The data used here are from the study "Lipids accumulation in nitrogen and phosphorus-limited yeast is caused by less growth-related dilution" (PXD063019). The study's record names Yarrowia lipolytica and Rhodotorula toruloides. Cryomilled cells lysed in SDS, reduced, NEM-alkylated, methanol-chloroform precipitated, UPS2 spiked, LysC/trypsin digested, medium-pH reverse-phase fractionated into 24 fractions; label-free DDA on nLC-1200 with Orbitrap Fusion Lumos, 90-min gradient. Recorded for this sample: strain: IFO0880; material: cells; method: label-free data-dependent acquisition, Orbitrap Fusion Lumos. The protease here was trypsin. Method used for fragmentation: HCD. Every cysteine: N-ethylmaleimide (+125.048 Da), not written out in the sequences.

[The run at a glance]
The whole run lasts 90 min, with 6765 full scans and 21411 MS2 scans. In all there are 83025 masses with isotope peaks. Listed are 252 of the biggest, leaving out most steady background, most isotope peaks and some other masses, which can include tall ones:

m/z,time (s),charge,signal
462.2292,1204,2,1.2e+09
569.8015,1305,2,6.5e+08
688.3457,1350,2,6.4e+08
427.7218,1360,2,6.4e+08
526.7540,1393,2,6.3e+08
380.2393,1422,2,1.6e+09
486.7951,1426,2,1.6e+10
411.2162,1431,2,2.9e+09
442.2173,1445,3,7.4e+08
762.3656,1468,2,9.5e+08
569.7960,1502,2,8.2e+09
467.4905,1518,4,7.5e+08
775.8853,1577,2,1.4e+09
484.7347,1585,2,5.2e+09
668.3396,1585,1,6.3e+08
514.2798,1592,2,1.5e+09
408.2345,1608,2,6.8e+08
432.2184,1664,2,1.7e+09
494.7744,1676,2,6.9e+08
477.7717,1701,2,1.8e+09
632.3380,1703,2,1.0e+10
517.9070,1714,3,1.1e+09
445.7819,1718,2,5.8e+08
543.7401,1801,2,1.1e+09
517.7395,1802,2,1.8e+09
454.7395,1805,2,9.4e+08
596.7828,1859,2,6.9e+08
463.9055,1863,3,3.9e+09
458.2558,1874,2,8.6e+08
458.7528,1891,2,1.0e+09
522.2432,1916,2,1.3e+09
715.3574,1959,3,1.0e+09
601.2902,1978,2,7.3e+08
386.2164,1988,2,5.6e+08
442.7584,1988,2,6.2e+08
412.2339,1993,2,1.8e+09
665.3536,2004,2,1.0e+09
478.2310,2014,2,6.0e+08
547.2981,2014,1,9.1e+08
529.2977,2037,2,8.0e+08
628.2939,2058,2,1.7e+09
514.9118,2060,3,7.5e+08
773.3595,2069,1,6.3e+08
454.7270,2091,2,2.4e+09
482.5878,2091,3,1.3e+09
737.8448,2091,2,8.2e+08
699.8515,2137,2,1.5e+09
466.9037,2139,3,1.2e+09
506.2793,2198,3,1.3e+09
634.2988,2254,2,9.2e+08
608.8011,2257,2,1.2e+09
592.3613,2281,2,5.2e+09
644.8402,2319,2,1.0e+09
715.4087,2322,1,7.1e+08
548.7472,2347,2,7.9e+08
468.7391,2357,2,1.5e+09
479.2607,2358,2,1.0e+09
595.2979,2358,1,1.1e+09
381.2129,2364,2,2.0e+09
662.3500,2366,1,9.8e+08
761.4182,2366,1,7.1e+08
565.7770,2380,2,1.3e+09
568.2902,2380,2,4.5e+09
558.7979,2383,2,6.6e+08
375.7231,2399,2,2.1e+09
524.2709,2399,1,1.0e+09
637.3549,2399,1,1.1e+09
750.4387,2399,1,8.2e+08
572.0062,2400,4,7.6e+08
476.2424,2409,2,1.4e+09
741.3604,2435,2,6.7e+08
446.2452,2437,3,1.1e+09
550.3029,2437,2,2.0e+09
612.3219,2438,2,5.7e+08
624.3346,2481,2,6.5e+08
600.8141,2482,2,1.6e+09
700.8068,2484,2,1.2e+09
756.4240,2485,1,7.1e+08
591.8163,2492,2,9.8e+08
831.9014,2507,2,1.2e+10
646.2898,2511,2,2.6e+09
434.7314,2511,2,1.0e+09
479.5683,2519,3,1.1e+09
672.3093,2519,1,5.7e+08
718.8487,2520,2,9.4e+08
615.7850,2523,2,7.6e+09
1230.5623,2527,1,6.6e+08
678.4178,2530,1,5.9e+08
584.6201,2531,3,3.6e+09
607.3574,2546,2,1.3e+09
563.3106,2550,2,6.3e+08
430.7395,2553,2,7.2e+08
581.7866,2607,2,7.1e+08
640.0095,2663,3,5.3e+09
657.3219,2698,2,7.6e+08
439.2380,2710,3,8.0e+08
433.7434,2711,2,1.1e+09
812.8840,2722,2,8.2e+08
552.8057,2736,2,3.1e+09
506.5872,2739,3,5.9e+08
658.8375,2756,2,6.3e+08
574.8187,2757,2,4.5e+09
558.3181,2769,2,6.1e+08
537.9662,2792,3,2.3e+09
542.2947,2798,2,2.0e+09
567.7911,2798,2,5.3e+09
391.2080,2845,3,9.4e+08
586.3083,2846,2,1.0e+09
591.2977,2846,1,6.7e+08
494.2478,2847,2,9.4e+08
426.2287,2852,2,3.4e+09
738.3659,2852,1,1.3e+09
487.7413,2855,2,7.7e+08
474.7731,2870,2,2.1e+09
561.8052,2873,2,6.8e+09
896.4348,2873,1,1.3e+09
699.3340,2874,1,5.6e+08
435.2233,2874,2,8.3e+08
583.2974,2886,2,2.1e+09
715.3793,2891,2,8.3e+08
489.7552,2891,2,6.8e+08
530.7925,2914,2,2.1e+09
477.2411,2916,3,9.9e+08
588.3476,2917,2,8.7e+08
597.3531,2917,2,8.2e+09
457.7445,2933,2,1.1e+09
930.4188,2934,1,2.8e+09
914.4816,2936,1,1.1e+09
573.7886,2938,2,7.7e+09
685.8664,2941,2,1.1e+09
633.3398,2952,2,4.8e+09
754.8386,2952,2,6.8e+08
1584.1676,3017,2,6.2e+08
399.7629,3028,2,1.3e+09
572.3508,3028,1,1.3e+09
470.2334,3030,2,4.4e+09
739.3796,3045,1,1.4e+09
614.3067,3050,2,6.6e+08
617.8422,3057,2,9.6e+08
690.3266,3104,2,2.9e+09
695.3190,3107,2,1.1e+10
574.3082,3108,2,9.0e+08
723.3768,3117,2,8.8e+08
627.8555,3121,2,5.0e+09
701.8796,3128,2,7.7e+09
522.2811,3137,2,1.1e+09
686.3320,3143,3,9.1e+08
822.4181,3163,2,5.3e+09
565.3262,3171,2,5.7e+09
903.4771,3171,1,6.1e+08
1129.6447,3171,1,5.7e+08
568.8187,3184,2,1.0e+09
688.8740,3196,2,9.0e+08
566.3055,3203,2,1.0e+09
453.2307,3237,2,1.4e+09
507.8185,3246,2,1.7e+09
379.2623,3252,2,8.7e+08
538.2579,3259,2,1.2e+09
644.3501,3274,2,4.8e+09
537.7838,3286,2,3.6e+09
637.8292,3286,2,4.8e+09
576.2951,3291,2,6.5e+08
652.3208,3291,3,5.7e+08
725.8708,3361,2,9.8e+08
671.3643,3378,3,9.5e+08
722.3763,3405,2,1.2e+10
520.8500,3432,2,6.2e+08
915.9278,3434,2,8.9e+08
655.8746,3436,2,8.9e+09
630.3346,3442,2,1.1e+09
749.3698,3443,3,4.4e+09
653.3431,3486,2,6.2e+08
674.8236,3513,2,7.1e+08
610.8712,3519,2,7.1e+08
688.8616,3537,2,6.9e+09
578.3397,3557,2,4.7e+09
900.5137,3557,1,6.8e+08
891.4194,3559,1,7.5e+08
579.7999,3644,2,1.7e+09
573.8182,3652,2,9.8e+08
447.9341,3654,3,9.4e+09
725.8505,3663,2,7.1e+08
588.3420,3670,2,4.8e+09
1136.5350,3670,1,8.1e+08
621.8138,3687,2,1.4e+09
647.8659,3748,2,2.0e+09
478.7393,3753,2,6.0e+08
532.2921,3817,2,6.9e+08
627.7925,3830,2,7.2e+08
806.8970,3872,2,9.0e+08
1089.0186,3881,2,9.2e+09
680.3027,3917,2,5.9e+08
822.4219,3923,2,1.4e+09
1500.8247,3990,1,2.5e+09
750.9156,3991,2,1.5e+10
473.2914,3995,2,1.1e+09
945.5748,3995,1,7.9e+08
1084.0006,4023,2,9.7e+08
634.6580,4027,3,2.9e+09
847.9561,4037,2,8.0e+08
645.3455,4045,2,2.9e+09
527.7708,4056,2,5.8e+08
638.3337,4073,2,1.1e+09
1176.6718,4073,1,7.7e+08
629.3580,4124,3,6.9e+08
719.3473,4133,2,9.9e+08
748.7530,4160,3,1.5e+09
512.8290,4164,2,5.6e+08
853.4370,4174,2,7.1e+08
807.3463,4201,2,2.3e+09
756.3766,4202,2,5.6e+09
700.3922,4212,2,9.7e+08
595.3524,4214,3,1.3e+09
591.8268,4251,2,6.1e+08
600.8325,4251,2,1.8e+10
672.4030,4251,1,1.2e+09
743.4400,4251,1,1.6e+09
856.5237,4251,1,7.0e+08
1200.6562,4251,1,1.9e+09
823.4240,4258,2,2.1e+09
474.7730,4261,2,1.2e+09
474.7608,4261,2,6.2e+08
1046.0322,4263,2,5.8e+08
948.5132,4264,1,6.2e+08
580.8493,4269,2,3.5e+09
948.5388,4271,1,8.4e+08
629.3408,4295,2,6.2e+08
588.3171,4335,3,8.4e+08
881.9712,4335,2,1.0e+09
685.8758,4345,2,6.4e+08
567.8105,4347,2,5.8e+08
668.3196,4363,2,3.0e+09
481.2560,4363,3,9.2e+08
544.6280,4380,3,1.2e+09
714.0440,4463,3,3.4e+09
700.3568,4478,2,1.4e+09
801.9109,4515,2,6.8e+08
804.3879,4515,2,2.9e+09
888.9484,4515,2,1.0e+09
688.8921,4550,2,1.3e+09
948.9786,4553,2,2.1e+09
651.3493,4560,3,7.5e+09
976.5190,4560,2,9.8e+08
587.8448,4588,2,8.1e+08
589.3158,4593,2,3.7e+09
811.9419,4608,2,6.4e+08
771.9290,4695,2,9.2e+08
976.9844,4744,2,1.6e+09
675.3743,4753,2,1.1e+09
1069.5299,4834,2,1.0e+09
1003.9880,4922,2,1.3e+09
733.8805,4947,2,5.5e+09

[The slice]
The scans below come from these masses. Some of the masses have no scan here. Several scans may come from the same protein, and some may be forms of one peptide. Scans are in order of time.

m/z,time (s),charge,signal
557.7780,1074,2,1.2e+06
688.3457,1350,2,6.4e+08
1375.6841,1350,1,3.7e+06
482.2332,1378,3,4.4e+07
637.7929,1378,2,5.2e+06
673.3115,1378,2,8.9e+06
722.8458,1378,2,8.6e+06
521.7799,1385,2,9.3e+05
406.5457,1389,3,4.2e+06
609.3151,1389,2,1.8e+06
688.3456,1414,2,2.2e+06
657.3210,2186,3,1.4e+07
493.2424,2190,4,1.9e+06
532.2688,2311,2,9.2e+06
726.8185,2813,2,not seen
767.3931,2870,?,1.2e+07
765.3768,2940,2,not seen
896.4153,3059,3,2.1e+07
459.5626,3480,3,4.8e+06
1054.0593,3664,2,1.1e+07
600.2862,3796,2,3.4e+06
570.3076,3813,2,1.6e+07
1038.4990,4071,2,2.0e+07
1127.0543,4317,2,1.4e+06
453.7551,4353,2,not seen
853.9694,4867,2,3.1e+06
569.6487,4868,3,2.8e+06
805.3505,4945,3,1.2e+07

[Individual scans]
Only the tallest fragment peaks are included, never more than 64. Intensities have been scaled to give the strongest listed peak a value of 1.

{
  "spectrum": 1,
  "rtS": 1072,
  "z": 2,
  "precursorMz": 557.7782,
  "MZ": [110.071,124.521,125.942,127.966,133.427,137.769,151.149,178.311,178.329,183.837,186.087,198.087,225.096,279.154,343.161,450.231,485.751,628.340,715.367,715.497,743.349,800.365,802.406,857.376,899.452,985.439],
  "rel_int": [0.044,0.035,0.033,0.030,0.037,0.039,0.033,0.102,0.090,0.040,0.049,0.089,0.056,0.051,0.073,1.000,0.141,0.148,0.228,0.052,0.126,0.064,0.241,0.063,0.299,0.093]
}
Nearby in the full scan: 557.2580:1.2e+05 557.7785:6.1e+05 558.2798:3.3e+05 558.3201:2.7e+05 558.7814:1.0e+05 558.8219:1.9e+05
Marked peaks:
198.087 b3-H2O
343.161 int SAPS
450.231 y9++
485.751 y10++
628.340 y6
715.367 y7
802.406 y8
899.452 y9
Sequence: GSAPSSAPSTPR (prob. 0.90)
Source protein: ATP-dependent RNA helicase (FGENESH: predicted gene_8.487, A0A0K3CNN5)

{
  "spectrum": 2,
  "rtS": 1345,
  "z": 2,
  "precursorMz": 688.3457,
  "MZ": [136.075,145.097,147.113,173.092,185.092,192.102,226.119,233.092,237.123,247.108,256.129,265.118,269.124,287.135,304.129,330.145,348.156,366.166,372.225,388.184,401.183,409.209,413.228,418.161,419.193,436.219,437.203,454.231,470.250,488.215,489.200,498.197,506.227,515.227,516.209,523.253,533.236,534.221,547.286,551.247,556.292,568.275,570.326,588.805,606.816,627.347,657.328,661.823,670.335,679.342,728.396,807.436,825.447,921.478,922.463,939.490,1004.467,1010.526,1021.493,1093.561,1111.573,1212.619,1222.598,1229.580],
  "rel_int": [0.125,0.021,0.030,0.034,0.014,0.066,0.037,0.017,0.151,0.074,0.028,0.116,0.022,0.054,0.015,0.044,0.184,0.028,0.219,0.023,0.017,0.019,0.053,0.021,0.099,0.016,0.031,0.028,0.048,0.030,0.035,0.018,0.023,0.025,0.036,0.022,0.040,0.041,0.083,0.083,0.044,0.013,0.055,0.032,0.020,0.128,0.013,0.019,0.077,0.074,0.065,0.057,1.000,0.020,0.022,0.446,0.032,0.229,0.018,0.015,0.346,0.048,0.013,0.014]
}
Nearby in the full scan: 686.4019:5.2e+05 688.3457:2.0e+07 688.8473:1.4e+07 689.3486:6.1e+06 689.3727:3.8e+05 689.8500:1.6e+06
Marked peaks:
136.075 immonium Y
145.097 int TA-CO
147.113 y1
173.092 int TA
226.119 int PQ
237.123 a2
247.108 b2-H2O
256.129 int PTG
265.118 b2
269.124 int TAN-H2O
287.135 int TAN
348.156 b3-H2O
366.166 b3
372.225 y3
388.184 int TTAN
409.209 a4
413.228 y8++
419.193 b4-H2O
437.203 b4
454.231 int PTGPT
470.250 y9++
523.253 a5
533.236 b5-H2O
534.221 b5-NH3
547.286 y11-H2O++
551.247 b5
556.292 y11++
570.326 y5
606.816 y12++
627.347 y6
679.342 prec-H2O++
728.396 y7
807.436 y8-H2O
825.447 y8
921.478 y9-H2O
922.463 y9-NH3
939.490 y9
1004.467 b10
1010.526 y10
1093.561 y11-H2O
1111.573 y11
1212.619 y12
1229.580 b12
Sequence: YTTANPTGPTPQK (prob. 0.99)
Source protein: Alpha-1,3-glucosyltransferase (FGENESH: predicted gene_14.165, A0A0K3CM64)

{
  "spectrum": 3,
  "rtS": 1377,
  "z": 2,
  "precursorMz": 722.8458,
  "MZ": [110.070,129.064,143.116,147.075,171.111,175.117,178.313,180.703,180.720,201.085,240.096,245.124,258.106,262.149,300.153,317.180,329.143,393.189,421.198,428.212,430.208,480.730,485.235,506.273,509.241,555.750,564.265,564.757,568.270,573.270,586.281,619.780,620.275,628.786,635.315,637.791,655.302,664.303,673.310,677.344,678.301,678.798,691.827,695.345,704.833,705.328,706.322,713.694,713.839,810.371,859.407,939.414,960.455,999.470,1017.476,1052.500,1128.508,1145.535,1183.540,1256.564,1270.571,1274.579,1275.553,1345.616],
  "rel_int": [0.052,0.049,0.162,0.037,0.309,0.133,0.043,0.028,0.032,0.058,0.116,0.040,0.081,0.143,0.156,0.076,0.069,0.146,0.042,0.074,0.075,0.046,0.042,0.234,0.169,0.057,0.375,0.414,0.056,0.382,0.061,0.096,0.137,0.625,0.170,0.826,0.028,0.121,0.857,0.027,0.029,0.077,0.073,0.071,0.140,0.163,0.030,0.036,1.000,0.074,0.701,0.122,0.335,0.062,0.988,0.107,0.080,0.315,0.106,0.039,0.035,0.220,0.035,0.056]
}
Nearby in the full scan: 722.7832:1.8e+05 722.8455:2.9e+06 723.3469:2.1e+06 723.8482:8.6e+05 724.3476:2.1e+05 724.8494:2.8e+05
Marked peaks:
110.070 immonium H
143.116 a2
171.111 b2
175.117 y1
201.085 int AE
240.096 int EQ-H2O
245.124 y2-NH3
258.106 int EQ
262.149 y2
300.153 b3
329.143 int AEQ
393.189 y3
421.198 y7-H2O++
428.212 b4
430.208 y7++
480.730 y8++
485.235 b5
506.273 y4
509.241 y9++
564.265 y10-H2O++
564.757 y10-NH3++
568.270 b6-H2O
573.270 y10++
586.281 b6
628.786 y11-H2O++
635.315 y5
637.791 y11++
664.303 y12-H2O++
673.310 y12++
705.328 b7-H2O
706.322 b7-NH3
713.839 prec-H2O++
810.371 b8
859.407 y7
939.414 b9
960.455 y8
999.470 y9-H2O
1017.476 y9
1052.500 b10
1128.508 y10-NH3
1145.535 y10
1183.540 b11
1256.564 y11-H2O
1270.571 b12
1274.579 y11
1345.616 y12
Sequence: VAEQGTHSELMSR (prob. 0.99)
Source protein: Iron-sulfur clusters transporter ATM1, mitochondrial (FGENESH: predicted gene_6.477, A0A0K3CD79)

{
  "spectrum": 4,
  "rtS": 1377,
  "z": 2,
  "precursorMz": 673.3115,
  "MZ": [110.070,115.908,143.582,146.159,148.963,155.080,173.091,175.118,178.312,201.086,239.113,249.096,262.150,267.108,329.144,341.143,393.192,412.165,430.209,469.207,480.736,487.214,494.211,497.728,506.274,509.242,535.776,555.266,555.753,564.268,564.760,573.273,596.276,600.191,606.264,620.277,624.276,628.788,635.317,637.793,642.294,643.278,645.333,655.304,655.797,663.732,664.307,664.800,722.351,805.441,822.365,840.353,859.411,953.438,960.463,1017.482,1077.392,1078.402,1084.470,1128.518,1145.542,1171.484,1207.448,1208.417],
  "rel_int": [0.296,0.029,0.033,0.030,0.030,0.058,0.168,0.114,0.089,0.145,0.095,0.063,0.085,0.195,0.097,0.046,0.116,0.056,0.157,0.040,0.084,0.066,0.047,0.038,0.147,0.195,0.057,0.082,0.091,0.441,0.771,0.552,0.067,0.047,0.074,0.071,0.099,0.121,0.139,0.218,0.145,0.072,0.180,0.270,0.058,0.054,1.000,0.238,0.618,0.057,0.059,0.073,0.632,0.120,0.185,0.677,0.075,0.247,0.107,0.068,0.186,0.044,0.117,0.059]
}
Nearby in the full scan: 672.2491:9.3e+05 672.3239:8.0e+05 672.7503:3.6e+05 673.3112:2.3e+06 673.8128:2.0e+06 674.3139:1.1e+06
Against scan 3, this peptide measures about 99.07 Da lighter. The two peak together, so the shorter may have broken off the longer in the ion source. The peaks in common include scan 3's y7++, y8, y8++, y9, y9++, y10, y10++ and y11++. Shifted by that mass: scan 3's b3 to 201.086 (b2 here), b4 to 329.144 (b3 here), b6 to 487.214 (b5 here), b9 to 840.353 (b8 here), b10 to 953.438 (b9 here).
Marked peaks:
110.070 immonium H
173.091 a2
175.118 y1
201.086 b2
239.113 int TH
262.150 y2
329.144 b3
393.192 y3
412.165 b8-NH3++
430.209 y7++
469.207 b5-H2O
480.736 y8++
487.214 b5
506.274 y4
509.242 y9++
564.268 y10-H2O++
564.760 y10-NH3++
573.273 y10++
596.276 a6
606.264 b6-H2O
624.276 b6
628.788 y11-H2O++
635.317 y5
637.793 y11++
664.307 prec-H2O++
664.800 prec-NH3++
722.351 y6
840.353 b8
859.411 y7
953.438 b9
960.463 y8
1017.482 y9
1084.470 b10
1128.518 y10-NH3
1145.542 y10
1171.484 b11
Sequence: AEQGTHSELMSR (prob. 0.99)
Source protein: Iron-sulfur clusters transporter ATM1, mitochondrial (FGENESH: predicted gene_6.477, A0A0K3CD79)

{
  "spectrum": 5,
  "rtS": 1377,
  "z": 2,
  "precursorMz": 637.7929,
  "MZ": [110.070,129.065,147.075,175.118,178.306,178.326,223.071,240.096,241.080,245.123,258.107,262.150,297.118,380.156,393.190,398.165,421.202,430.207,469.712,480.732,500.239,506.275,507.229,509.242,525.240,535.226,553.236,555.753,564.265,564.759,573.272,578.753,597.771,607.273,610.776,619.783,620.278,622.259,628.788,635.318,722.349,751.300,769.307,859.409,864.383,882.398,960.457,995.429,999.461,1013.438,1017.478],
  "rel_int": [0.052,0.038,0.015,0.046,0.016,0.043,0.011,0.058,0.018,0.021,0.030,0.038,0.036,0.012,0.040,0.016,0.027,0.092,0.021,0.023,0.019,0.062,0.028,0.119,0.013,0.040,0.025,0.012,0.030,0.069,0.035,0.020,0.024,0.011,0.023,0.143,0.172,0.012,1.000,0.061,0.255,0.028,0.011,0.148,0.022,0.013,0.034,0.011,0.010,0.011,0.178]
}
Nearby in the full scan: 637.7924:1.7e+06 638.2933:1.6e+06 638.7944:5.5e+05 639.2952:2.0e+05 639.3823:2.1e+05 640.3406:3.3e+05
Relative to scan 4, this peptide measures about 71.04 Da lighter. The two peak together, so the shorter may have broken off the longer in the ion source. Shared peaks include that scan's y6, y7, y7++, y8, y8++, y9, y9++ and y10++. Shifted by that mass: that scan's b3 to 258.107 (b2 here), b6 to 553.236 (b5 here), b8 to 769.307 (b7 here), b9 to 882.398 (b8 here), b10 to 1013.438 (b9 here).
Marked peaks:
110.070 immonium H
175.118 y1
240.096 b2-H2O
241.080 b2-NH3
245.123 y2-NH3
258.107 b2
262.150 y2
297.118 b3-H2O
393.190 y3
398.165 b4-H2O
421.202 y7-H2O++
430.207 y7++
480.732 y8++
500.239 y9-H2O++
506.275 y4
509.242 y9++
525.240 a5
535.226 b5-H2O
553.236 b5
564.265 y10-H2O++
564.759 y10-NH3++
573.272 y10++
622.259 b6-H2O
628.788 prec-H2O++
635.318 y5
722.349 y6
751.300 b7-H2O
769.307 b7
859.409 y7
864.383 b8-H2O
882.398 b8
960.457 y8
995.429 b9-H2O
999.461 y9-H2O
1013.438 b9
1017.478 y9
Sequence: EQGTHSELMSR (prob. 0.99)
Source protein: Iron-sulfur clusters transporter ATM1, mitochondrial (FGENESH: predicted gene_6.477, A0A0K3CD79)

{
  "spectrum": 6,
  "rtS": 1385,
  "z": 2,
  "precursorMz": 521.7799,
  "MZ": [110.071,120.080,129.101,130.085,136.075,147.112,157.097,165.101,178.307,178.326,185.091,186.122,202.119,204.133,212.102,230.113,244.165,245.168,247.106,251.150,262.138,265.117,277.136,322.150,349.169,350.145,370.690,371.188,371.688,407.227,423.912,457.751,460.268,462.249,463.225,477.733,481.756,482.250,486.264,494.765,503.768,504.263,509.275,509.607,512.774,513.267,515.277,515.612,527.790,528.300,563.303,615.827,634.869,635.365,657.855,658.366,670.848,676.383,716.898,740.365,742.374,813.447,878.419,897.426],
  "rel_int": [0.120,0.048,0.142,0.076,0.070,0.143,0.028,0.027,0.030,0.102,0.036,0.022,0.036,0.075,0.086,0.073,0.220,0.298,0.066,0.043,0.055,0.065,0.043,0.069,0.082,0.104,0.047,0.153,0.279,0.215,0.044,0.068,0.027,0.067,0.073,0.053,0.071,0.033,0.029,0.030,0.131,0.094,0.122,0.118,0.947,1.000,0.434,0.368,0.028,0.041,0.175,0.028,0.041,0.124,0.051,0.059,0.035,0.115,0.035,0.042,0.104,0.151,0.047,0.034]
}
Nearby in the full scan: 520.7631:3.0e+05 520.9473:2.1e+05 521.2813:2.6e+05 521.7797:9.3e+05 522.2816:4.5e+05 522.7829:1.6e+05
Marked peaks:
110.071 immonium H
129.101 y1-H2O
130.085 y1-NH3
147.112 y1
202.119 a2
212.102 b2-H2O
230.113 b2
251.150 int HI
262.138 y2
349.169 y3
350.145 b3-NH3
407.227 y7++
457.751 y8++
462.249 y4
463.225 b4-NH3
512.774 prec-H2O++
513.267 prec-NH3++
563.303 y5
658.366 y6-H2O
676.383 y6
813.447 y7
878.419 b8-H2O
Sequence: QTHITLSDK (prob. 0.99)
Source protein: BY PROTMAP: gi|472581761|gb|EMS19476.1| anucleate primary sterigmata protein b [Rhodosporidium toruloides NP11] gi|647402497|emb|CDR48730.1| RHTO0S20e00122g1_1 [Rhodosporidium toruloides] (FGENESH: predicted gene_15.2, A0A0K3CQX1)

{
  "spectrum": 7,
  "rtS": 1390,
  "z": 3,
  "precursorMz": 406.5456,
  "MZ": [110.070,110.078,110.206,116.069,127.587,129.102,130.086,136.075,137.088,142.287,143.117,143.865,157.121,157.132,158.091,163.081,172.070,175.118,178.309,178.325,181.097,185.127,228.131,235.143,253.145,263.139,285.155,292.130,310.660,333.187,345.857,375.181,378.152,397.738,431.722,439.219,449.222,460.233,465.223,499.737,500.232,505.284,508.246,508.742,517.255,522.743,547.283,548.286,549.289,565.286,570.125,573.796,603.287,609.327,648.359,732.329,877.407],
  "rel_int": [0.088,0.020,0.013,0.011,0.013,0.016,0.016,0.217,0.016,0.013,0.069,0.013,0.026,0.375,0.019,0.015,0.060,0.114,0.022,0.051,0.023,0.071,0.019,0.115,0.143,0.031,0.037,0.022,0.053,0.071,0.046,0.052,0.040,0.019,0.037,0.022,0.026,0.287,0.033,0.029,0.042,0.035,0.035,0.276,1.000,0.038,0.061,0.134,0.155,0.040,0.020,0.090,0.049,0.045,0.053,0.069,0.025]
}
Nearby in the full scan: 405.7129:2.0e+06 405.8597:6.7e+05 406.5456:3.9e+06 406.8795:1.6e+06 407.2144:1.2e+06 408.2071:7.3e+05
Marked peaks:
157.132 a2
158.091 y1-NH3
172.070 int NG
175.118 y1
185.127 b2
253.145 y4++
285.155 int LNG
310.660 y5++
375.181 y6++
431.722 y7++
460.233 y8++
505.284 y4
508.246 y9-H2O++
508.742 y9-NH3++
517.255 y9++
565.286 y10-NH3++
573.796 y10++
603.287 y5-NH3
732.329 y6-NH3
Sequence: ALNGLEDSSRR (prob. 0.99)
Source protein: BY PROTMAP: gi|472581761|gb|EMS19476.1| anucleate primary sterigmata protein b [Rhodosporidium toruloides NP11] gi|647402497|emb|CDR48730.1| RHTO0S20e00122g1_1 [Rhodosporidium toruloides] (FGENESH: predicted gene_15.2, A0A0K3CQX1)

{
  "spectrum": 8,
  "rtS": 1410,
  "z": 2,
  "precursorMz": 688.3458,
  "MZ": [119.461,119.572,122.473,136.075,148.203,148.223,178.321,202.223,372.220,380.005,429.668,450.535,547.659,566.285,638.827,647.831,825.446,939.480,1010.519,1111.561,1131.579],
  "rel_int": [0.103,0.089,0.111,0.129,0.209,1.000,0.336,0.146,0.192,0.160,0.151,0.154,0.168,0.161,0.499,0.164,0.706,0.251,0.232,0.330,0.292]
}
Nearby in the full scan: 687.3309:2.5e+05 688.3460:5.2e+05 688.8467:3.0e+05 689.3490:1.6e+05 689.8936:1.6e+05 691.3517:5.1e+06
Same precursor as scan 2. Recurring here: that scan's y3, y8, y9, y10 and y11.
Marked peaks:
136.075 immonium Y
372.220 y3
825.446 y8
939.480 y9
1010.519 y10
1111.561 y11
Sequence: YTTANPTGPTPQK (prob. 0.90)
Source protein: Alpha-1,3-glucosyltransferase (FGENESH: predicted gene_14.165, A0A0K3CM64)

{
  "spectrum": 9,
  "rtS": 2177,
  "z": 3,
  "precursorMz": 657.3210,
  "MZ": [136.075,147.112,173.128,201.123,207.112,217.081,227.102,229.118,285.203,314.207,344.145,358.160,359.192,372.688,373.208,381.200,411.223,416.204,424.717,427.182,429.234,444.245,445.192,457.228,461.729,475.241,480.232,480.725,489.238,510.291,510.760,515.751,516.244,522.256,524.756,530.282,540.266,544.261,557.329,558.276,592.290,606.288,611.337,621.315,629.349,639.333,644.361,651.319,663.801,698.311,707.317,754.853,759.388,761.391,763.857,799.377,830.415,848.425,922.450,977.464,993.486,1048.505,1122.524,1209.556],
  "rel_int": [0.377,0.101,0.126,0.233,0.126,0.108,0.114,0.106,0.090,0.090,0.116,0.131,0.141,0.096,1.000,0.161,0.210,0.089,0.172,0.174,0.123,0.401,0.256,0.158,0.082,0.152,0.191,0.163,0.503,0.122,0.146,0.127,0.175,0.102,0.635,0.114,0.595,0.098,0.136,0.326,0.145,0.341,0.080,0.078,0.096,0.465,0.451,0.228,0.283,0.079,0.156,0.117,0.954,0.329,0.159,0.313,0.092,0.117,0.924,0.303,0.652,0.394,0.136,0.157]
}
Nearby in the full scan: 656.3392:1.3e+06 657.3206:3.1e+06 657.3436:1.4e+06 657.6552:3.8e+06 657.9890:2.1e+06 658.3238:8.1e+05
Marked peaks:
136.075 immonium Y
147.112 y1
173.128 int SL-CO
201.123 int SL
217.081 int ES
227.102 int PE
285.203 b2
372.688 b6-NH3++
373.208 y3
381.200 b6++
411.223 int LAPE
416.204 b7-NH3++
424.717 b7++
444.245 y4
461.729 y8++
480.232 b8-H2O++
480.725 b8-NH3++
489.238 b8++
515.751 b9-H2O++
516.244 b9-NH3++
524.756 b9++
557.329 y5
606.288 b10++
644.361 y6
651.319 prec-H2O+++
663.801 b11++
698.311 b12-H2O++
707.317 b12++
754.853 b13-H2O++
759.388 y7
761.391 b6
763.857 b13++
799.377 b14++
830.415 b7-H2O
848.425 b7
922.450 y8
977.464 b8
993.486 y9
1048.505 b9
1122.524 y10
1209.556 y11
Sequence: KRPSYESEAYDSLAPEK (prob. 0.99)
Source protein: Histone-lysine N-methyltransferase, H3 lysine-36 specific (AAT19DRAFT_10568, A0A2S9ZZ29)

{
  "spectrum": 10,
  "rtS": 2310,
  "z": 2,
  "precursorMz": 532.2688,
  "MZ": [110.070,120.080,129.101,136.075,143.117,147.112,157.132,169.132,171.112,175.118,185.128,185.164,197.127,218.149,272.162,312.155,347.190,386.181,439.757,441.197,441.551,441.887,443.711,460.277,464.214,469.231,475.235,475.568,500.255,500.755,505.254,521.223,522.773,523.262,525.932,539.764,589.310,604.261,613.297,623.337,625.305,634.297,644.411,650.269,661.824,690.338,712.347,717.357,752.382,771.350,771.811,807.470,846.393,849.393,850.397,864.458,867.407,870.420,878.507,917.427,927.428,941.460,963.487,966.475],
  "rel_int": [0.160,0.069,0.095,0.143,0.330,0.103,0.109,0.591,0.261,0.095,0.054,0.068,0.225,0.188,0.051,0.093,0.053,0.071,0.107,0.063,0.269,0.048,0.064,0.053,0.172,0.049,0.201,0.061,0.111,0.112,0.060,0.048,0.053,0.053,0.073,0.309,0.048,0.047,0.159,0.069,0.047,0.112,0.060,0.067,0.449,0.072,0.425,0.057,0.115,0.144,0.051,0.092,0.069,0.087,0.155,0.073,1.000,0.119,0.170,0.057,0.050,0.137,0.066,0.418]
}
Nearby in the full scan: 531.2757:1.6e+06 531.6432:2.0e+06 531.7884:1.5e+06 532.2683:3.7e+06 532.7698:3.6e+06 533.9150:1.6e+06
Marked peaks:
129.101 y1-H2O
136.075 immonium Y
147.112 y1
169.132 a2
197.127 b2
218.149 y2
312.155 b3
347.190 y3
441.197 b4
460.277 y4
475.235 y8-NH3++
521.223 int DEYL
523.262 prec-H2O++
604.261 b5
623.337 y5
752.382 y6
846.393 b7
849.393 y7-H2O
867.407 y7
917.427 b8
966.475 y8
Sequence: PVDEYLEAK (prob. 0.99)
Source protein: 5-methyltetrahydropteroyltriglutamate--homocysteine S-methyltransferase (YALI1_E15659g, A0A1H6PTJ1, Yarrowia lipolytica)

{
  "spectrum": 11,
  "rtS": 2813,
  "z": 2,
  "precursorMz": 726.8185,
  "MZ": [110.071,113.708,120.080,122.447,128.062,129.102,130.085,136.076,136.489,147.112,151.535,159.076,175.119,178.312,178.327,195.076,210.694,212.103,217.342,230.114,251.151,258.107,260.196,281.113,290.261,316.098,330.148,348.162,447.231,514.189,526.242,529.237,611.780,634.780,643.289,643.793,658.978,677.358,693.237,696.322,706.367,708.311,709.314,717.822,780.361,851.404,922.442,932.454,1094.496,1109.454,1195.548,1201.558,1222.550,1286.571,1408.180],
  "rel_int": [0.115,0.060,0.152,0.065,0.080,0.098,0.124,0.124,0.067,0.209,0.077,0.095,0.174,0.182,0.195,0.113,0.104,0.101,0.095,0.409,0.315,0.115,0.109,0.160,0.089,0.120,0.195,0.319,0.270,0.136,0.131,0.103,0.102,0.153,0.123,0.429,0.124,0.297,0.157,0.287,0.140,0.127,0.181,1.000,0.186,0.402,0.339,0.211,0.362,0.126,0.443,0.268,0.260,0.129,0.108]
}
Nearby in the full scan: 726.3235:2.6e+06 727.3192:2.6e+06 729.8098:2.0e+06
Marked peaks:
129.102 y1-H2O
130.085 y1-NH3
136.076 immonium Y
147.112 y1
230.114 a2
258.107 b2
260.196 y2
514.189 b5-NH3
717.822 prec-H2O++
780.361 y5
851.404 y6
922.442 y7
1094.496 y9
1195.548 y10
Sequence: QETGDAACEYIK (prob. 0.95)
Source protein: RHTO0S11e02828g1_1 (RHTO0S_11e02828g, A0A061BCP1)

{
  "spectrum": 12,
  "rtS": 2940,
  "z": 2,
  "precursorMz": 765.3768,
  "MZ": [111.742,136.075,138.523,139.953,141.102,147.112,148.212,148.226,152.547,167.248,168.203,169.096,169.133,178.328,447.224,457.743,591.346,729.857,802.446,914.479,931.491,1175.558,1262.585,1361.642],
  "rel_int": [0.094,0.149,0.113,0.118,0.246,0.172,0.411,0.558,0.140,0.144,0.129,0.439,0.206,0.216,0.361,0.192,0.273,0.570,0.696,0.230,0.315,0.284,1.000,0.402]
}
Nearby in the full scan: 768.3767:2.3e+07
Marked peaks:
141.102 a2
147.112 y1
169.096 b2
457.743 y8-NH3++
591.346 y5
729.857 y13++
802.446 y7
931.491 y8
1175.558 y10
1262.585 y11
1361.642 y12
Sequence: APVSEDEPNPSFIK (prob. 0.99)
Source protein: BY PROTMAP: gi|472585334|gb|EMS22888.1| transmembrane GTPase fzo1 [Rhodosporidium toruloides NP11] gi|647399556|emb|CDR44414.1| RHTO0S09e03928g1_1 [Rhodosporidium toruloides] (FGENESH: predicted gene_11.183, A0A0K3CRP3)

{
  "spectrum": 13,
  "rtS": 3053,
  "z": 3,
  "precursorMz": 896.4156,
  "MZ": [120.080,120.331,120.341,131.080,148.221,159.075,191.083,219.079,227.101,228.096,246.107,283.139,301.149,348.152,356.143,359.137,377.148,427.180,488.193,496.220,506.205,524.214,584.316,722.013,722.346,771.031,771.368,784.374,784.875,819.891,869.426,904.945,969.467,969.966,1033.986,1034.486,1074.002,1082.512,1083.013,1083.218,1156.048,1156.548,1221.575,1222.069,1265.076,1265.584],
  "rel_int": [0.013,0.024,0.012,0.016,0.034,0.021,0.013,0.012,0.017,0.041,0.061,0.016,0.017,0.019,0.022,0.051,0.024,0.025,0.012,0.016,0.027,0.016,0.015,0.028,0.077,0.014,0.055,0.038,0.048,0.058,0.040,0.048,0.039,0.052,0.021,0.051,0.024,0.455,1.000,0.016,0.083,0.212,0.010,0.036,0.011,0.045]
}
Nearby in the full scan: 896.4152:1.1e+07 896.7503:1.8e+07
Marked peaks:
120.080 immonium F
131.080 a2
159.075 b2
228.096 b3-H2O
246.107 b3
356.143 int PEE
359.137 b4-H2O
377.148 b4
427.180 int PEEA
496.220 a5
506.205 b5-H2O
524.214 b5
584.316 y5
784.374 y14++
784.875 y14++ M+1
819.891 y15++
869.426 y16++
904.945 y17++
969.467 y18++
969.966 y18++ M+1
1033.986 y19++
1034.486 y19++ M+1
1074.002 y20-NH3++
1082.512 y20++
1083.013 y20++ M+1
1156.048 y21++
1156.548 y21++ M+1
1221.575 y22++
1265.076 y23++
Sequence: SASMFPEEAVAGEEQESPARPSPQR (prob. 0.90)
Source protein: BY PROTMAP: gi|472585334|gb|EMS22888.1| transmembrane GTPase fzo1 [Rhodosporidium toruloides NP11] gi|647399556|emb|CDR44414.1| RHTO0S09e03928g1_1 [Rhodosporidium toruloides] (FGENESH: predicted gene_11.183, A0A0K3CRP3)

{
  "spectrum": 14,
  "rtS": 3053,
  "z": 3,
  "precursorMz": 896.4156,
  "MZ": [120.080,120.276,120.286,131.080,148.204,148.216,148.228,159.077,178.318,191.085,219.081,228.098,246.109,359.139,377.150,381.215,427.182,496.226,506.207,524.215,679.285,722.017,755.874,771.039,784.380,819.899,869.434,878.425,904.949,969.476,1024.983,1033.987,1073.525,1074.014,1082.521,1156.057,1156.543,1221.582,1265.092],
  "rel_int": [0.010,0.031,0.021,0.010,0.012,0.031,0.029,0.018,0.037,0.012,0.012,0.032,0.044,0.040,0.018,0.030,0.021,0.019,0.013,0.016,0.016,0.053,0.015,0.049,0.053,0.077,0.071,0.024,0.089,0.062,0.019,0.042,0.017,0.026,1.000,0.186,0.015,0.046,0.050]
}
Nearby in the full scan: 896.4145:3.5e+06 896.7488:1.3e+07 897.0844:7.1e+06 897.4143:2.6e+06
The same precursor as scan 13 and at about the same time. Shared peaks include that scan's y16++, y17++, y18++, y19++, y20++, y21++, y22++ and y23++.
Marked peaks:
120.080 immonium F
131.080 a2
159.077 b2
191.085 int SM-CO
219.081 int SM
228.098 b3-H2O
246.109 b3
359.139 b4-H2O
377.150 b4
427.182 int PEEA
496.226 a5
506.207 b5-H2O
524.215 b5
755.874 y13++
784.380 y14++
819.899 y15++
869.434 y16++
904.949 y17++
969.476 y18++
1024.983 y19-H2O++
1033.987 y19++
1073.525 y20-H2O++
1074.014 y20-NH3++
1082.521 y20++
1156.057 y21++
1221.582 y22++
1265.092 y23++
Sequence: SASMFPEEAVAGEEQESPARPSPQR (prob. 0.90)
Source protein: BY PROTMAP: gi|472585334|gb|EMS22888.1| transmembrane GTPase fzo1 [Rhodosporidium toruloides NP11] gi|647399556|emb|CDR44414.1| RHTO0S09e03928g1_1 [Rhodosporidium toruloides] (FGENESH: predicted gene_11.183, A0A0K3CRP3)

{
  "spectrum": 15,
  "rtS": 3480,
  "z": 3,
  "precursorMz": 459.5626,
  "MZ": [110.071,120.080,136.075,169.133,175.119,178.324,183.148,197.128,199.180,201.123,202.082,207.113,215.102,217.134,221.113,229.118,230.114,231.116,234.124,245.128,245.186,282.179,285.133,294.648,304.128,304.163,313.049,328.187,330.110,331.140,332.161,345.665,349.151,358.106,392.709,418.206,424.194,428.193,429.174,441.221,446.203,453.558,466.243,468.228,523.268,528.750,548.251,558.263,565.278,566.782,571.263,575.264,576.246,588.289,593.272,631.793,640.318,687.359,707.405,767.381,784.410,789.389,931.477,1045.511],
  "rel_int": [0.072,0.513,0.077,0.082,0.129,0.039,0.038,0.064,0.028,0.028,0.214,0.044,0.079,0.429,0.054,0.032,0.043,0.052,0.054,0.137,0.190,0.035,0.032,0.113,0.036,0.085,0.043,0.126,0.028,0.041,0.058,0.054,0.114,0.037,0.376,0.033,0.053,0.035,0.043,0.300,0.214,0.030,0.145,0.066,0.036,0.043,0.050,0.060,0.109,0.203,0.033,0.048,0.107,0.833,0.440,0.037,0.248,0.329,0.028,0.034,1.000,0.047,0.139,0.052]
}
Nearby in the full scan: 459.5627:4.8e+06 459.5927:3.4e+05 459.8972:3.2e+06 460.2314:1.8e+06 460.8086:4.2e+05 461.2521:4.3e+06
Marked peaks:
110.071 immonium H
120.080 immonium F
169.133 int PV-CO
175.119 y1
197.128 int PV
202.082 int SN
217.134 a2
221.113 y3++
245.128 b2
285.133 int FH
294.648 y4++
304.163 y2
331.140 int FSN-H2O
332.161 b3
349.151 int FSN
392.709 y6++
418.206 a4
424.194 y3-NH3
428.193 b4-H2O
429.174 b4-NH3
441.221 y3
446.203 b4
453.558 prec-H2O+++
466.243 y7++
523.268 y8++
528.750 b9-NH3++
558.263 y9-NH3++
565.278 a5
566.782 y9++
571.263 y4-NH3
575.264 b5-H2O
576.246 b5-NH3
588.289 y4
593.272 b5
640.318 y10++
687.359 y5
767.381 y6-NH3
784.410 y6
789.389 b7
931.477 y7
1045.511 y8
Sequence: PFSNFPVFHER (prob. 0.99)
Source protein: BY PROTMAP: gi|472581761|gb|EMS19476.1| anucleate primary sterigmata protein b [Rhodosporidium toruloides NP11] gi|647402497|emb|CDR48730.1| RHTO0S20e00122g1_1 [Rhodosporidium toruloides] (FGENESH: predicted gene_15.2, A0A0K3CQX1)

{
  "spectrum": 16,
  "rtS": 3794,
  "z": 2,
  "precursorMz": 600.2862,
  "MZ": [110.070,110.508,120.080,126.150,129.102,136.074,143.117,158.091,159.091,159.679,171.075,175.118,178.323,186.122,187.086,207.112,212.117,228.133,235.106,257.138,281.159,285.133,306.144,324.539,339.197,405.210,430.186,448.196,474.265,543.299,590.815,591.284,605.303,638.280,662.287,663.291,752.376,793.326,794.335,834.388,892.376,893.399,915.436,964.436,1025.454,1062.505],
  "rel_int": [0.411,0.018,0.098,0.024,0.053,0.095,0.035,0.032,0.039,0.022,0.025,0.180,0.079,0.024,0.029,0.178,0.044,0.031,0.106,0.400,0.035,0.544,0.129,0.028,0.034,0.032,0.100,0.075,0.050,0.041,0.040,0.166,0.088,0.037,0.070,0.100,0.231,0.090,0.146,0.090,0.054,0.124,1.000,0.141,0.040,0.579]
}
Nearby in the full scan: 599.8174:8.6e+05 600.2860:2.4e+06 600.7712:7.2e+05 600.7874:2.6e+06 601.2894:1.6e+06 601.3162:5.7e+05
Marked peaks:
110.070 immonium H
120.080 immonium F
136.074 immonium Y
158.091 y1-NH3
175.118 y1
257.138 a2
285.133 b2
430.186 b3-H2O
448.196 b3
474.265 y4
591.284 prec-H2O++
605.303 y5
752.376 y6
915.436 y7
1025.454 b8
1062.505 y8
Sequence: HFYFMALDR (prob. 0.99)
Source protein: Histone-lysine N-methyltransferase, H3 lysine-36 specific (AAT19DRAFT_10568, A0A2S9ZZ29)

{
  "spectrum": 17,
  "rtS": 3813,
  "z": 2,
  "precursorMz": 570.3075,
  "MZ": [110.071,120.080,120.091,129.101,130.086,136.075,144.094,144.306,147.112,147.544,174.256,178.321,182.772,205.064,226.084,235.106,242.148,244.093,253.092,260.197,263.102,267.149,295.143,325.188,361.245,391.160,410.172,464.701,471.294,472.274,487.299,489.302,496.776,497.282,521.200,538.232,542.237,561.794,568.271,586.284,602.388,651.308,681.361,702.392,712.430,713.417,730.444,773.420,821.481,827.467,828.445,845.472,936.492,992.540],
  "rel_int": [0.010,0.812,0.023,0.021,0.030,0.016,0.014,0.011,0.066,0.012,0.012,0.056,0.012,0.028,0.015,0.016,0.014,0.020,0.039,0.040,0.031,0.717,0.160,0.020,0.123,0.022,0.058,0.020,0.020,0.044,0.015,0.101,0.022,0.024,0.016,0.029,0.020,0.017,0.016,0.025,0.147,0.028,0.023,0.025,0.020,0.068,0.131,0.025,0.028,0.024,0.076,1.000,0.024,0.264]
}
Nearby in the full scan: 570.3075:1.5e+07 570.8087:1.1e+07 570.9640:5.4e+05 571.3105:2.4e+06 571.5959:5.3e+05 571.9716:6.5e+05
Marked peaks:
120.080 immonium F
129.101 y1-H2O
130.086 y1-NH3
147.112 y1
235.106 int FD-CO
242.148 int QL
244.093 int DQ
260.197 y2
263.102 int FD
267.149 a2
295.143 b2
361.245 y3
391.160 int FDQ
410.172 b3
471.294 y4-H2O
472.274 y4-NH3
489.302 y4
496.776 y8++
497.282 y8++ M+1
521.200 b4-NH3
538.232 b4
561.794 prec-NH3++
602.388 y5
651.308 b5
712.430 y6-H2O
713.417 y6-NH3
730.444 y6
827.467 y7-H2O
828.445 y7-NH3
845.472 y7
992.540 y8
Sequence: FFDQLQTLK (prob. 0.99)
Source protein: BY PROTMAP: gi|472581761|gb|EMS19476.1| anucleate primary sterigmata protein b [Rhodosporidium toruloides NP11] gi|647402497|emb|CDR48730.1| RHTO0S20e00122g1_1 [Rhodosporidium toruloides] (FGENESH: predicted gene_15.2, A0A0K3CQX1)

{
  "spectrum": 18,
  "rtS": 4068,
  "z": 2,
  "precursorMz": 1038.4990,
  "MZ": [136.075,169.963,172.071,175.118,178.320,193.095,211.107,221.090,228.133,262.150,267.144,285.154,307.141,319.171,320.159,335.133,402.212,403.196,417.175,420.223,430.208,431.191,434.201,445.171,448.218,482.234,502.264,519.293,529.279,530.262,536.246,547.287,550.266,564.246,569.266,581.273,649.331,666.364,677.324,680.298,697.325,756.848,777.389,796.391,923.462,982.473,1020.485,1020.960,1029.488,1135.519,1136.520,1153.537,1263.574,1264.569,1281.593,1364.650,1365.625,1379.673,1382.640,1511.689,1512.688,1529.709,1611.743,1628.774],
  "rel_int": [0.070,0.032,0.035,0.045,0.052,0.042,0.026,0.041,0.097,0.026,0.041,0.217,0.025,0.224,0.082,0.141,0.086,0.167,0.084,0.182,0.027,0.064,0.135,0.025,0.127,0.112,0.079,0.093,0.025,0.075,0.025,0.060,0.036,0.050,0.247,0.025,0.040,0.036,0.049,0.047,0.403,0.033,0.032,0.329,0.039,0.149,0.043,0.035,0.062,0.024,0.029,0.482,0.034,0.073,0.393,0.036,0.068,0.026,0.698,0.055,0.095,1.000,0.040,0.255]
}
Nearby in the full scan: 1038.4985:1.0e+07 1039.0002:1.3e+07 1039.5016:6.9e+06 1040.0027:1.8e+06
Marked peaks:
136.075 immonium Y
172.071 int NG
175.118 y1
193.095 int GY-CO
211.107 b2-NH3
221.090 int GY
228.133 b2
262.150 y2
267.144 b3-H2O
285.154 b3
319.171 y3
320.159 int GYV
335.133 int NGY
420.223 a4
430.208 b4-H2O
431.191 b4-NH3
434.201 int NGYV
448.218 b4
482.234 y4
519.293 a5
529.279 b5-H2O
530.262 b5-NH3
547.287 b5
569.266 y5
677.324 b6-NH3
680.298 y6-NH3
697.325 y6
756.848 y13-NH3++
777.389 b7-H2O
796.391 y7
923.462 b8
982.473 y8
1020.485 b9-NH3
1029.488 prec-H2O++
1135.519 y10-H2O
1136.520 y10-H2O M+1
1153.537 y10
1263.574 b11-NH3
1264.569 y11-NH3
1281.593 y11
1365.625 y12-NH3
1379.673 b12
1382.640 y12
1511.689 y13-H2O
1512.688 y13-NH3
1529.709 y13
1611.743 y14-NH3
1628.774 y14
Sequence: LNGYVFTQNGWVQSYGSR (prob. 0.98)
Source protein: 5-methyltetrahydropteroyltriglutamate--homocysteine S-methyltransferase (YALI1_E15659g, A0A1H6PTJ1, Yarrowia lipolytica)

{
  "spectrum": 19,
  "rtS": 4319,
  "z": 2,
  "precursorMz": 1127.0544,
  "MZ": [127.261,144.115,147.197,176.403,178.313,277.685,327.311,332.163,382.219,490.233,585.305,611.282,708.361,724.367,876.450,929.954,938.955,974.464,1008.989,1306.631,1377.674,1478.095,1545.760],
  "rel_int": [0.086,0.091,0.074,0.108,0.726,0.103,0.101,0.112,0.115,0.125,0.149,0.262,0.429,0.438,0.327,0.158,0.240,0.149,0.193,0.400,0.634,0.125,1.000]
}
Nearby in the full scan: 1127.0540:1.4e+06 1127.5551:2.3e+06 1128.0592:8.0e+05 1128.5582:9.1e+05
Marked peaks:
332.163 int PSF
490.233 int PSFAS
611.282 b6
708.361 y7
724.367 b7
876.450 y9
929.954 b19-H2O++
938.955 b19++
1008.989 b21-H2O++
1306.631 b13
1377.674 b14
1545.760 b16
Sequence: SESVHALPTPTADAPAPSFASLS (prob. 0.90)
Source protein: Histone-lysine N-methyltransferase, H3 lysine-36 specific (AAT19DRAFT_10568, A0A2S9ZZ29)

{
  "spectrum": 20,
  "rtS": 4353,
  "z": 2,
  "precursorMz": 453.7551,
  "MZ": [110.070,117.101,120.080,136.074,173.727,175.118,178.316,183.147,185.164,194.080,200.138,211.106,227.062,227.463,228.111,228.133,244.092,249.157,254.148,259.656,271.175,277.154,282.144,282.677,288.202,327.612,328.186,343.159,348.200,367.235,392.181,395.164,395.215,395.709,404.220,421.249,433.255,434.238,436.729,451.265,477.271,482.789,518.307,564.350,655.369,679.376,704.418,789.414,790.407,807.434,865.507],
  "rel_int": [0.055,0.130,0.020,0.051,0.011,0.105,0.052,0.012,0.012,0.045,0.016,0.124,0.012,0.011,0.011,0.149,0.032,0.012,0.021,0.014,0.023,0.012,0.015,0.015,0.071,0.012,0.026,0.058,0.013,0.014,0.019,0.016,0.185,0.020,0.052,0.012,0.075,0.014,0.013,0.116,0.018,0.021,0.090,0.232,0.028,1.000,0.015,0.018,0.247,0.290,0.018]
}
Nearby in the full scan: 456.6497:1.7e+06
Marked peaks:
136.074 immonium Y
175.118 y1
200.138 a2
211.106 b2-NH3
228.133 b2
244.092 int QD
249.157 int LY-CO
271.175 y2-NH3
277.154 int LY
282.677 y4++
288.202 y2
343.159 b3
392.181 int DLY
395.215 y6-H2O++
395.709 y6-NH3++
404.220 y6++
433.255 y3-H2O
434.238 y3-NH3
451.265 y3
564.350 y4
679.376 y5
789.414 y6-H2O
790.407 y6-NH3
807.434 y6
Sequence: VQDLYLR (prob. 0.90) / VQDIYIR (prob. 0.10)
Source protein: RHTO0S19e02564g1_1 (RHTO0S_19e02564g, A0A061BNQ0)

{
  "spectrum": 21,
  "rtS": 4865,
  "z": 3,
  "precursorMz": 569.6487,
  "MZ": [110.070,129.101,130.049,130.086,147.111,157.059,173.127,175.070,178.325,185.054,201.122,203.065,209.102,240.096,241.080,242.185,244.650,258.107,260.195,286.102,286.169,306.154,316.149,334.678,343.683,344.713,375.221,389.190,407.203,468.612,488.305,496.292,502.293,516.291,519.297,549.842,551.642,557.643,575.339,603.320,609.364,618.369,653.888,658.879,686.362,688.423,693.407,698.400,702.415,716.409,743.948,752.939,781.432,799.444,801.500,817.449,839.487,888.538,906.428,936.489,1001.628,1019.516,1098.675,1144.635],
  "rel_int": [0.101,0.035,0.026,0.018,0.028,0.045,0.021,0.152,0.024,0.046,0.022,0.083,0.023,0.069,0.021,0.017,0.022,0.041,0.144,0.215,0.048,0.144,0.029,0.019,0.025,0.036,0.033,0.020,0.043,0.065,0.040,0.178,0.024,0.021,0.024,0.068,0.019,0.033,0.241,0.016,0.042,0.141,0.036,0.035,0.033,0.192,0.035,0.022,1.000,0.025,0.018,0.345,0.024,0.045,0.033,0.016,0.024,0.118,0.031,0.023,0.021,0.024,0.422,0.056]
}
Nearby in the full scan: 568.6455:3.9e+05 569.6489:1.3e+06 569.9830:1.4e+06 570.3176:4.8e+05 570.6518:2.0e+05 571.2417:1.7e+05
Marked peaks:
110.070 immonium H
129.101 y1-H2O
130.086 y1-NH3
147.111 y1
173.127 int LS-CO
175.070 a2
185.054 b2-H2O
201.122 int LS
203.065 b2
209.102 int AH
242.185 y2-H2O
260.195 y2
286.102 b3-H2O
306.154 int PAH
316.149 int SLD
344.713 y6++
375.221 y3
407.203 int TPAH
468.612 y13+++
488.305 y4
502.293 y14+++
516.291 int PAHPL
549.842 y10++
575.339 y5
603.320 int PAHPLS
609.364 y11-H2O++
618.369 y11++
653.888 y12++
688.423 y6
693.407 y13-H2O++
702.415 y13++
752.939 y14++
801.500 y7
888.538 y8
906.428 b9
1001.628 y9
1019.516 b10
1098.675 y10
Sequence: DSTPAHPLSILSLDLK (prob. 0.99)
Source protein: BY PROTMAP: gi|472585334|gb|EMS22888.1| transmembrane GTPase fzo1 [Rhodosporidium toruloides NP11] gi|647399556|emb|CDR44414.1| RHTO0S09e03928g1_1 [Rhodosporidium toruloides] (FGENESH: predicted gene_11.183, A0A0K3CRP3)

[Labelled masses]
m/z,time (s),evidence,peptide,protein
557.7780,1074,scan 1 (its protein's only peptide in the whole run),GSAPSSAPSTPR,ATP-dependent RNA helicase (A0A0K3CNN5) (rests on one peptide)
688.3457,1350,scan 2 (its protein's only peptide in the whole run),YTTANPTGPTPQK,"Alpha-1,3-glucosyltransferase (A0A0K3CM64) (rests on one peptide)"
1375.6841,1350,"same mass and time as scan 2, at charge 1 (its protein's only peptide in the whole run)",YTTANPTGPTPQK,"Alpha-1,3-glucosyltransferase (A0A0K3CM64) (rests on one peptide)"
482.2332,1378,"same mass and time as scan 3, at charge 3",VAEQGTHSELMSR,"Iron-sulfur clusters transporter ATM1, mitochondrial (A0A0K3CD79)"
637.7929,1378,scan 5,EQGTHSELMSR,"Iron-sulfur clusters transporter ATM1, mitochondrial (A0A0K3CD79)"
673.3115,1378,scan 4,AEQGTHSELMSR,"Iron-sulfur clusters transporter ATM1, mitochondrial (A0A0K3CD79)"
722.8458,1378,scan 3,VAEQGTHSELMSR,"Iron-sulfur clusters transporter ATM1, mitochondrial (A0A0K3CD79)"
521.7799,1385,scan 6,QTHITLSDK,BY PROTMAP: gi|472581761|gb|EMS19476.1| anucleate primary sterigmata protein b [Rhodosporidium toruloides NP11] gi|647402497|emb|CDR48730.1| RHTO0S20e00122g1_1 [Rhodosporidium toruloides] (A0A0K3CQX1)
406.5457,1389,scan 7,ALNGLEDSSRR,BY PROTMAP: gi|472581761|gb|EMS19476.1| anucleate primary sterigmata protein b [Rhodosporidium toruloides NP11] gi|647402497|emb|CDR48730.1| RHTO0S20e00122g1_1 [Rhodosporidium toruloides] (A0A0K3CQX1)
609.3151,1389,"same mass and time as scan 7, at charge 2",ALNGLEDSSRR,BY PROTMAP: gi|472581761|gb|EMS19476.1| anucleate primary sterigmata protein b [Rhodosporidium toruloides NP11] gi|647402497|emb|CDR48730.1| RHTO0S20e00122g1_1 [Rhodosporidium toruloides] (A0A0K3CQX1)
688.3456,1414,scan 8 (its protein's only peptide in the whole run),YTTANPTGPTPQK,"Alpha-1,3-glucosyltransferase (A0A0K3CM64) (rests on one peptide)"
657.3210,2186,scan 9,KRPSYESEAYDSLAPEK,"Histone-lysine N-methyltransferase, H3 lysine-36 specific (A0A2S9ZZ29)"
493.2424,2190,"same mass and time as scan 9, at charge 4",KRPSYESEAYDSLAPEK,"Histone-lysine N-methyltransferase, H3 lysine-36 specific (A0A2S9ZZ29)"
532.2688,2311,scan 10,PVDEYLEAK,5-methyltetrahydropteroyltriglutamate--homocysteine S-methyltransferase (A0A1H6PTJ1)
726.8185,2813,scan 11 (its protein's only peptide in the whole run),QETGDAACEYIK,RHTO0S11e02828g1_1 (A0A061BCP1) (rests on one peptide)
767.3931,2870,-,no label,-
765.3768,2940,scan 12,APVSEDEPNPSFIK,BY PROTMAP: gi|472585334|gb|EMS22888.1| transmembrane GTPase fzo1 [Rhodosporidium toruloides NP11] gi|647399556|emb|CDR44414.1| RHTO0S09e03928g1_1 [Rhodosporidium toruloides] (A0A0K3CRP3)
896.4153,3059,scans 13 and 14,SASMFPEEAVAGEEQESPARPSPQR,BY PROTMAP: gi|472585334|gb|EMS22888.1| transmembrane GTPase fzo1 [Rhodosporidium toruloides NP11] gi|647399556|emb|CDR44414.1| RHTO0S09e03928g1_1 [Rhodosporidium toruloides] (A0A0K3CRP3)
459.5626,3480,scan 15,PFSNFPVFHER,BY PROTMAP: gi|472581761|gb|EMS19476.1| anucleate primary sterigmata protein b [Rhodosporidium toruloides NP11] gi|647402497|emb|CDR48730.1| RHTO0S20e00122g1_1 [Rhodosporidium toruloides] (A0A0K3CQX1)
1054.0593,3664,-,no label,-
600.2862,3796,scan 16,HFYFMALDR,"Histone-lysine N-methyltransferase, H3 lysine-36 specific (A0A2S9ZZ29)"
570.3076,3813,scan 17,FFDQLQTLK,BY PROTMAP: gi|472581761|gb|EMS19476.1| anucleate primary sterigmata protein b [Rhodosporidium toruloides NP11] gi|647402497|emb|CDR48730.1| RHTO0S20e00122g1_1 [Rhodosporidium toruloides] (A0A0K3CQX1)
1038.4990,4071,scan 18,LNGYVFTQNGWVQSYGSR,5-methyltetrahydropteroyltriglutamate--homocysteine S-methyltransferase (A0A1H6PTJ1)
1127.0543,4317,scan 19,SESVHALPTPTADAPAPSFASLS,"Histone-lysine N-methyltransferase, H3 lysine-36 specific (A0A2S9ZZ29)"
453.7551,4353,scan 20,VQDLYLR,RHTO0S19e02564g1_1 (A0A061BNQ0)
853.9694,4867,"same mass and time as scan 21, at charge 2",DSTPAHPLSILSLDLK,BY PROTMAP: gi|472585334|gb|EMS22888.1| transmembrane GTPase fzo1 [Rhodosporidium toruloides NP11] gi|647399556|emb|CDR44414.1| RHTO0S09e03928g1_1 [Rhodosporidium toruloides] (A0A0K3CRP3)
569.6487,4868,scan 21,DSTPAHPLSILSLDLK,BY PROTMAP: gi|472585334|gb|EMS22888.1| transmembrane GTPase fzo1 [Rhodosporidium toruloides NP11] gi|647399556|emb|CDR44414.1| RHTO0S09e03928g1_1 [Rhodosporidium toruloides] (A0A0K3CRP3)
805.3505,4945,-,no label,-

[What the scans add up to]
- Scans 3, 4 and 5: 3 peptides of Iron-sulfur clusters transporter ATM1, mitochondrial (FGENESH: predicted gene_6.477, A0A0K3CD79). These scans cover residues 718-730 of its 764 residues.
- Scans 6, 7, 15 and 17: 4 peptides of BY PROTMAP: gi|472581761|gb|EMS19476.1| anucleate primary sterigmata protein b [Rhodosporidium toruloides NP11] gi|647402497|emb|CDR48730.1| RHTO0S20e00122g1_1 [Rhodosporidium toruloides] (FGENESH: predicted gene_15.2, A0A0K3CQX1). These scans cover residues 784-794, 864-872, 953-963 and 989-997 of its 1194 residues.
- Scans 9, 16 and 19: 3 peptides of Histone-lysine N-methyltransferase, H3 lysine-36 specific (AAT19DRAFT_10568, A0A2S9ZZ29). These scans cover residues 84-106, 412-420 and 883-899 of its 985 residues.
- Scans 10 and 18: 2 peptides of 5-methyltetrahydropteroyltriglutamate--homocysteine S-methyltransferase (YALI1_E15659g, A0A1H6PTJ1, Yarrowia lipolytica). These scans cover residues 141-149 and 504-521 of its 756 residues.
- Scans 12, 13, 14 and 21: 3 peptides of BY PROTMAP: gi|472585334|gb|EMS22888.1| transmembrane GTPase fzo1 [Rhodosporidium toruloides NP11] gi|647399556|emb|CDR44414.1| RHTO0S09e03928g1_1 [Rhodosporidium toruloides] (FGENESH: predicted gene_11.183, A0A0K3CRP3). These scans cover residues 147-171, 187-202 and 350-363 of its 951 residues.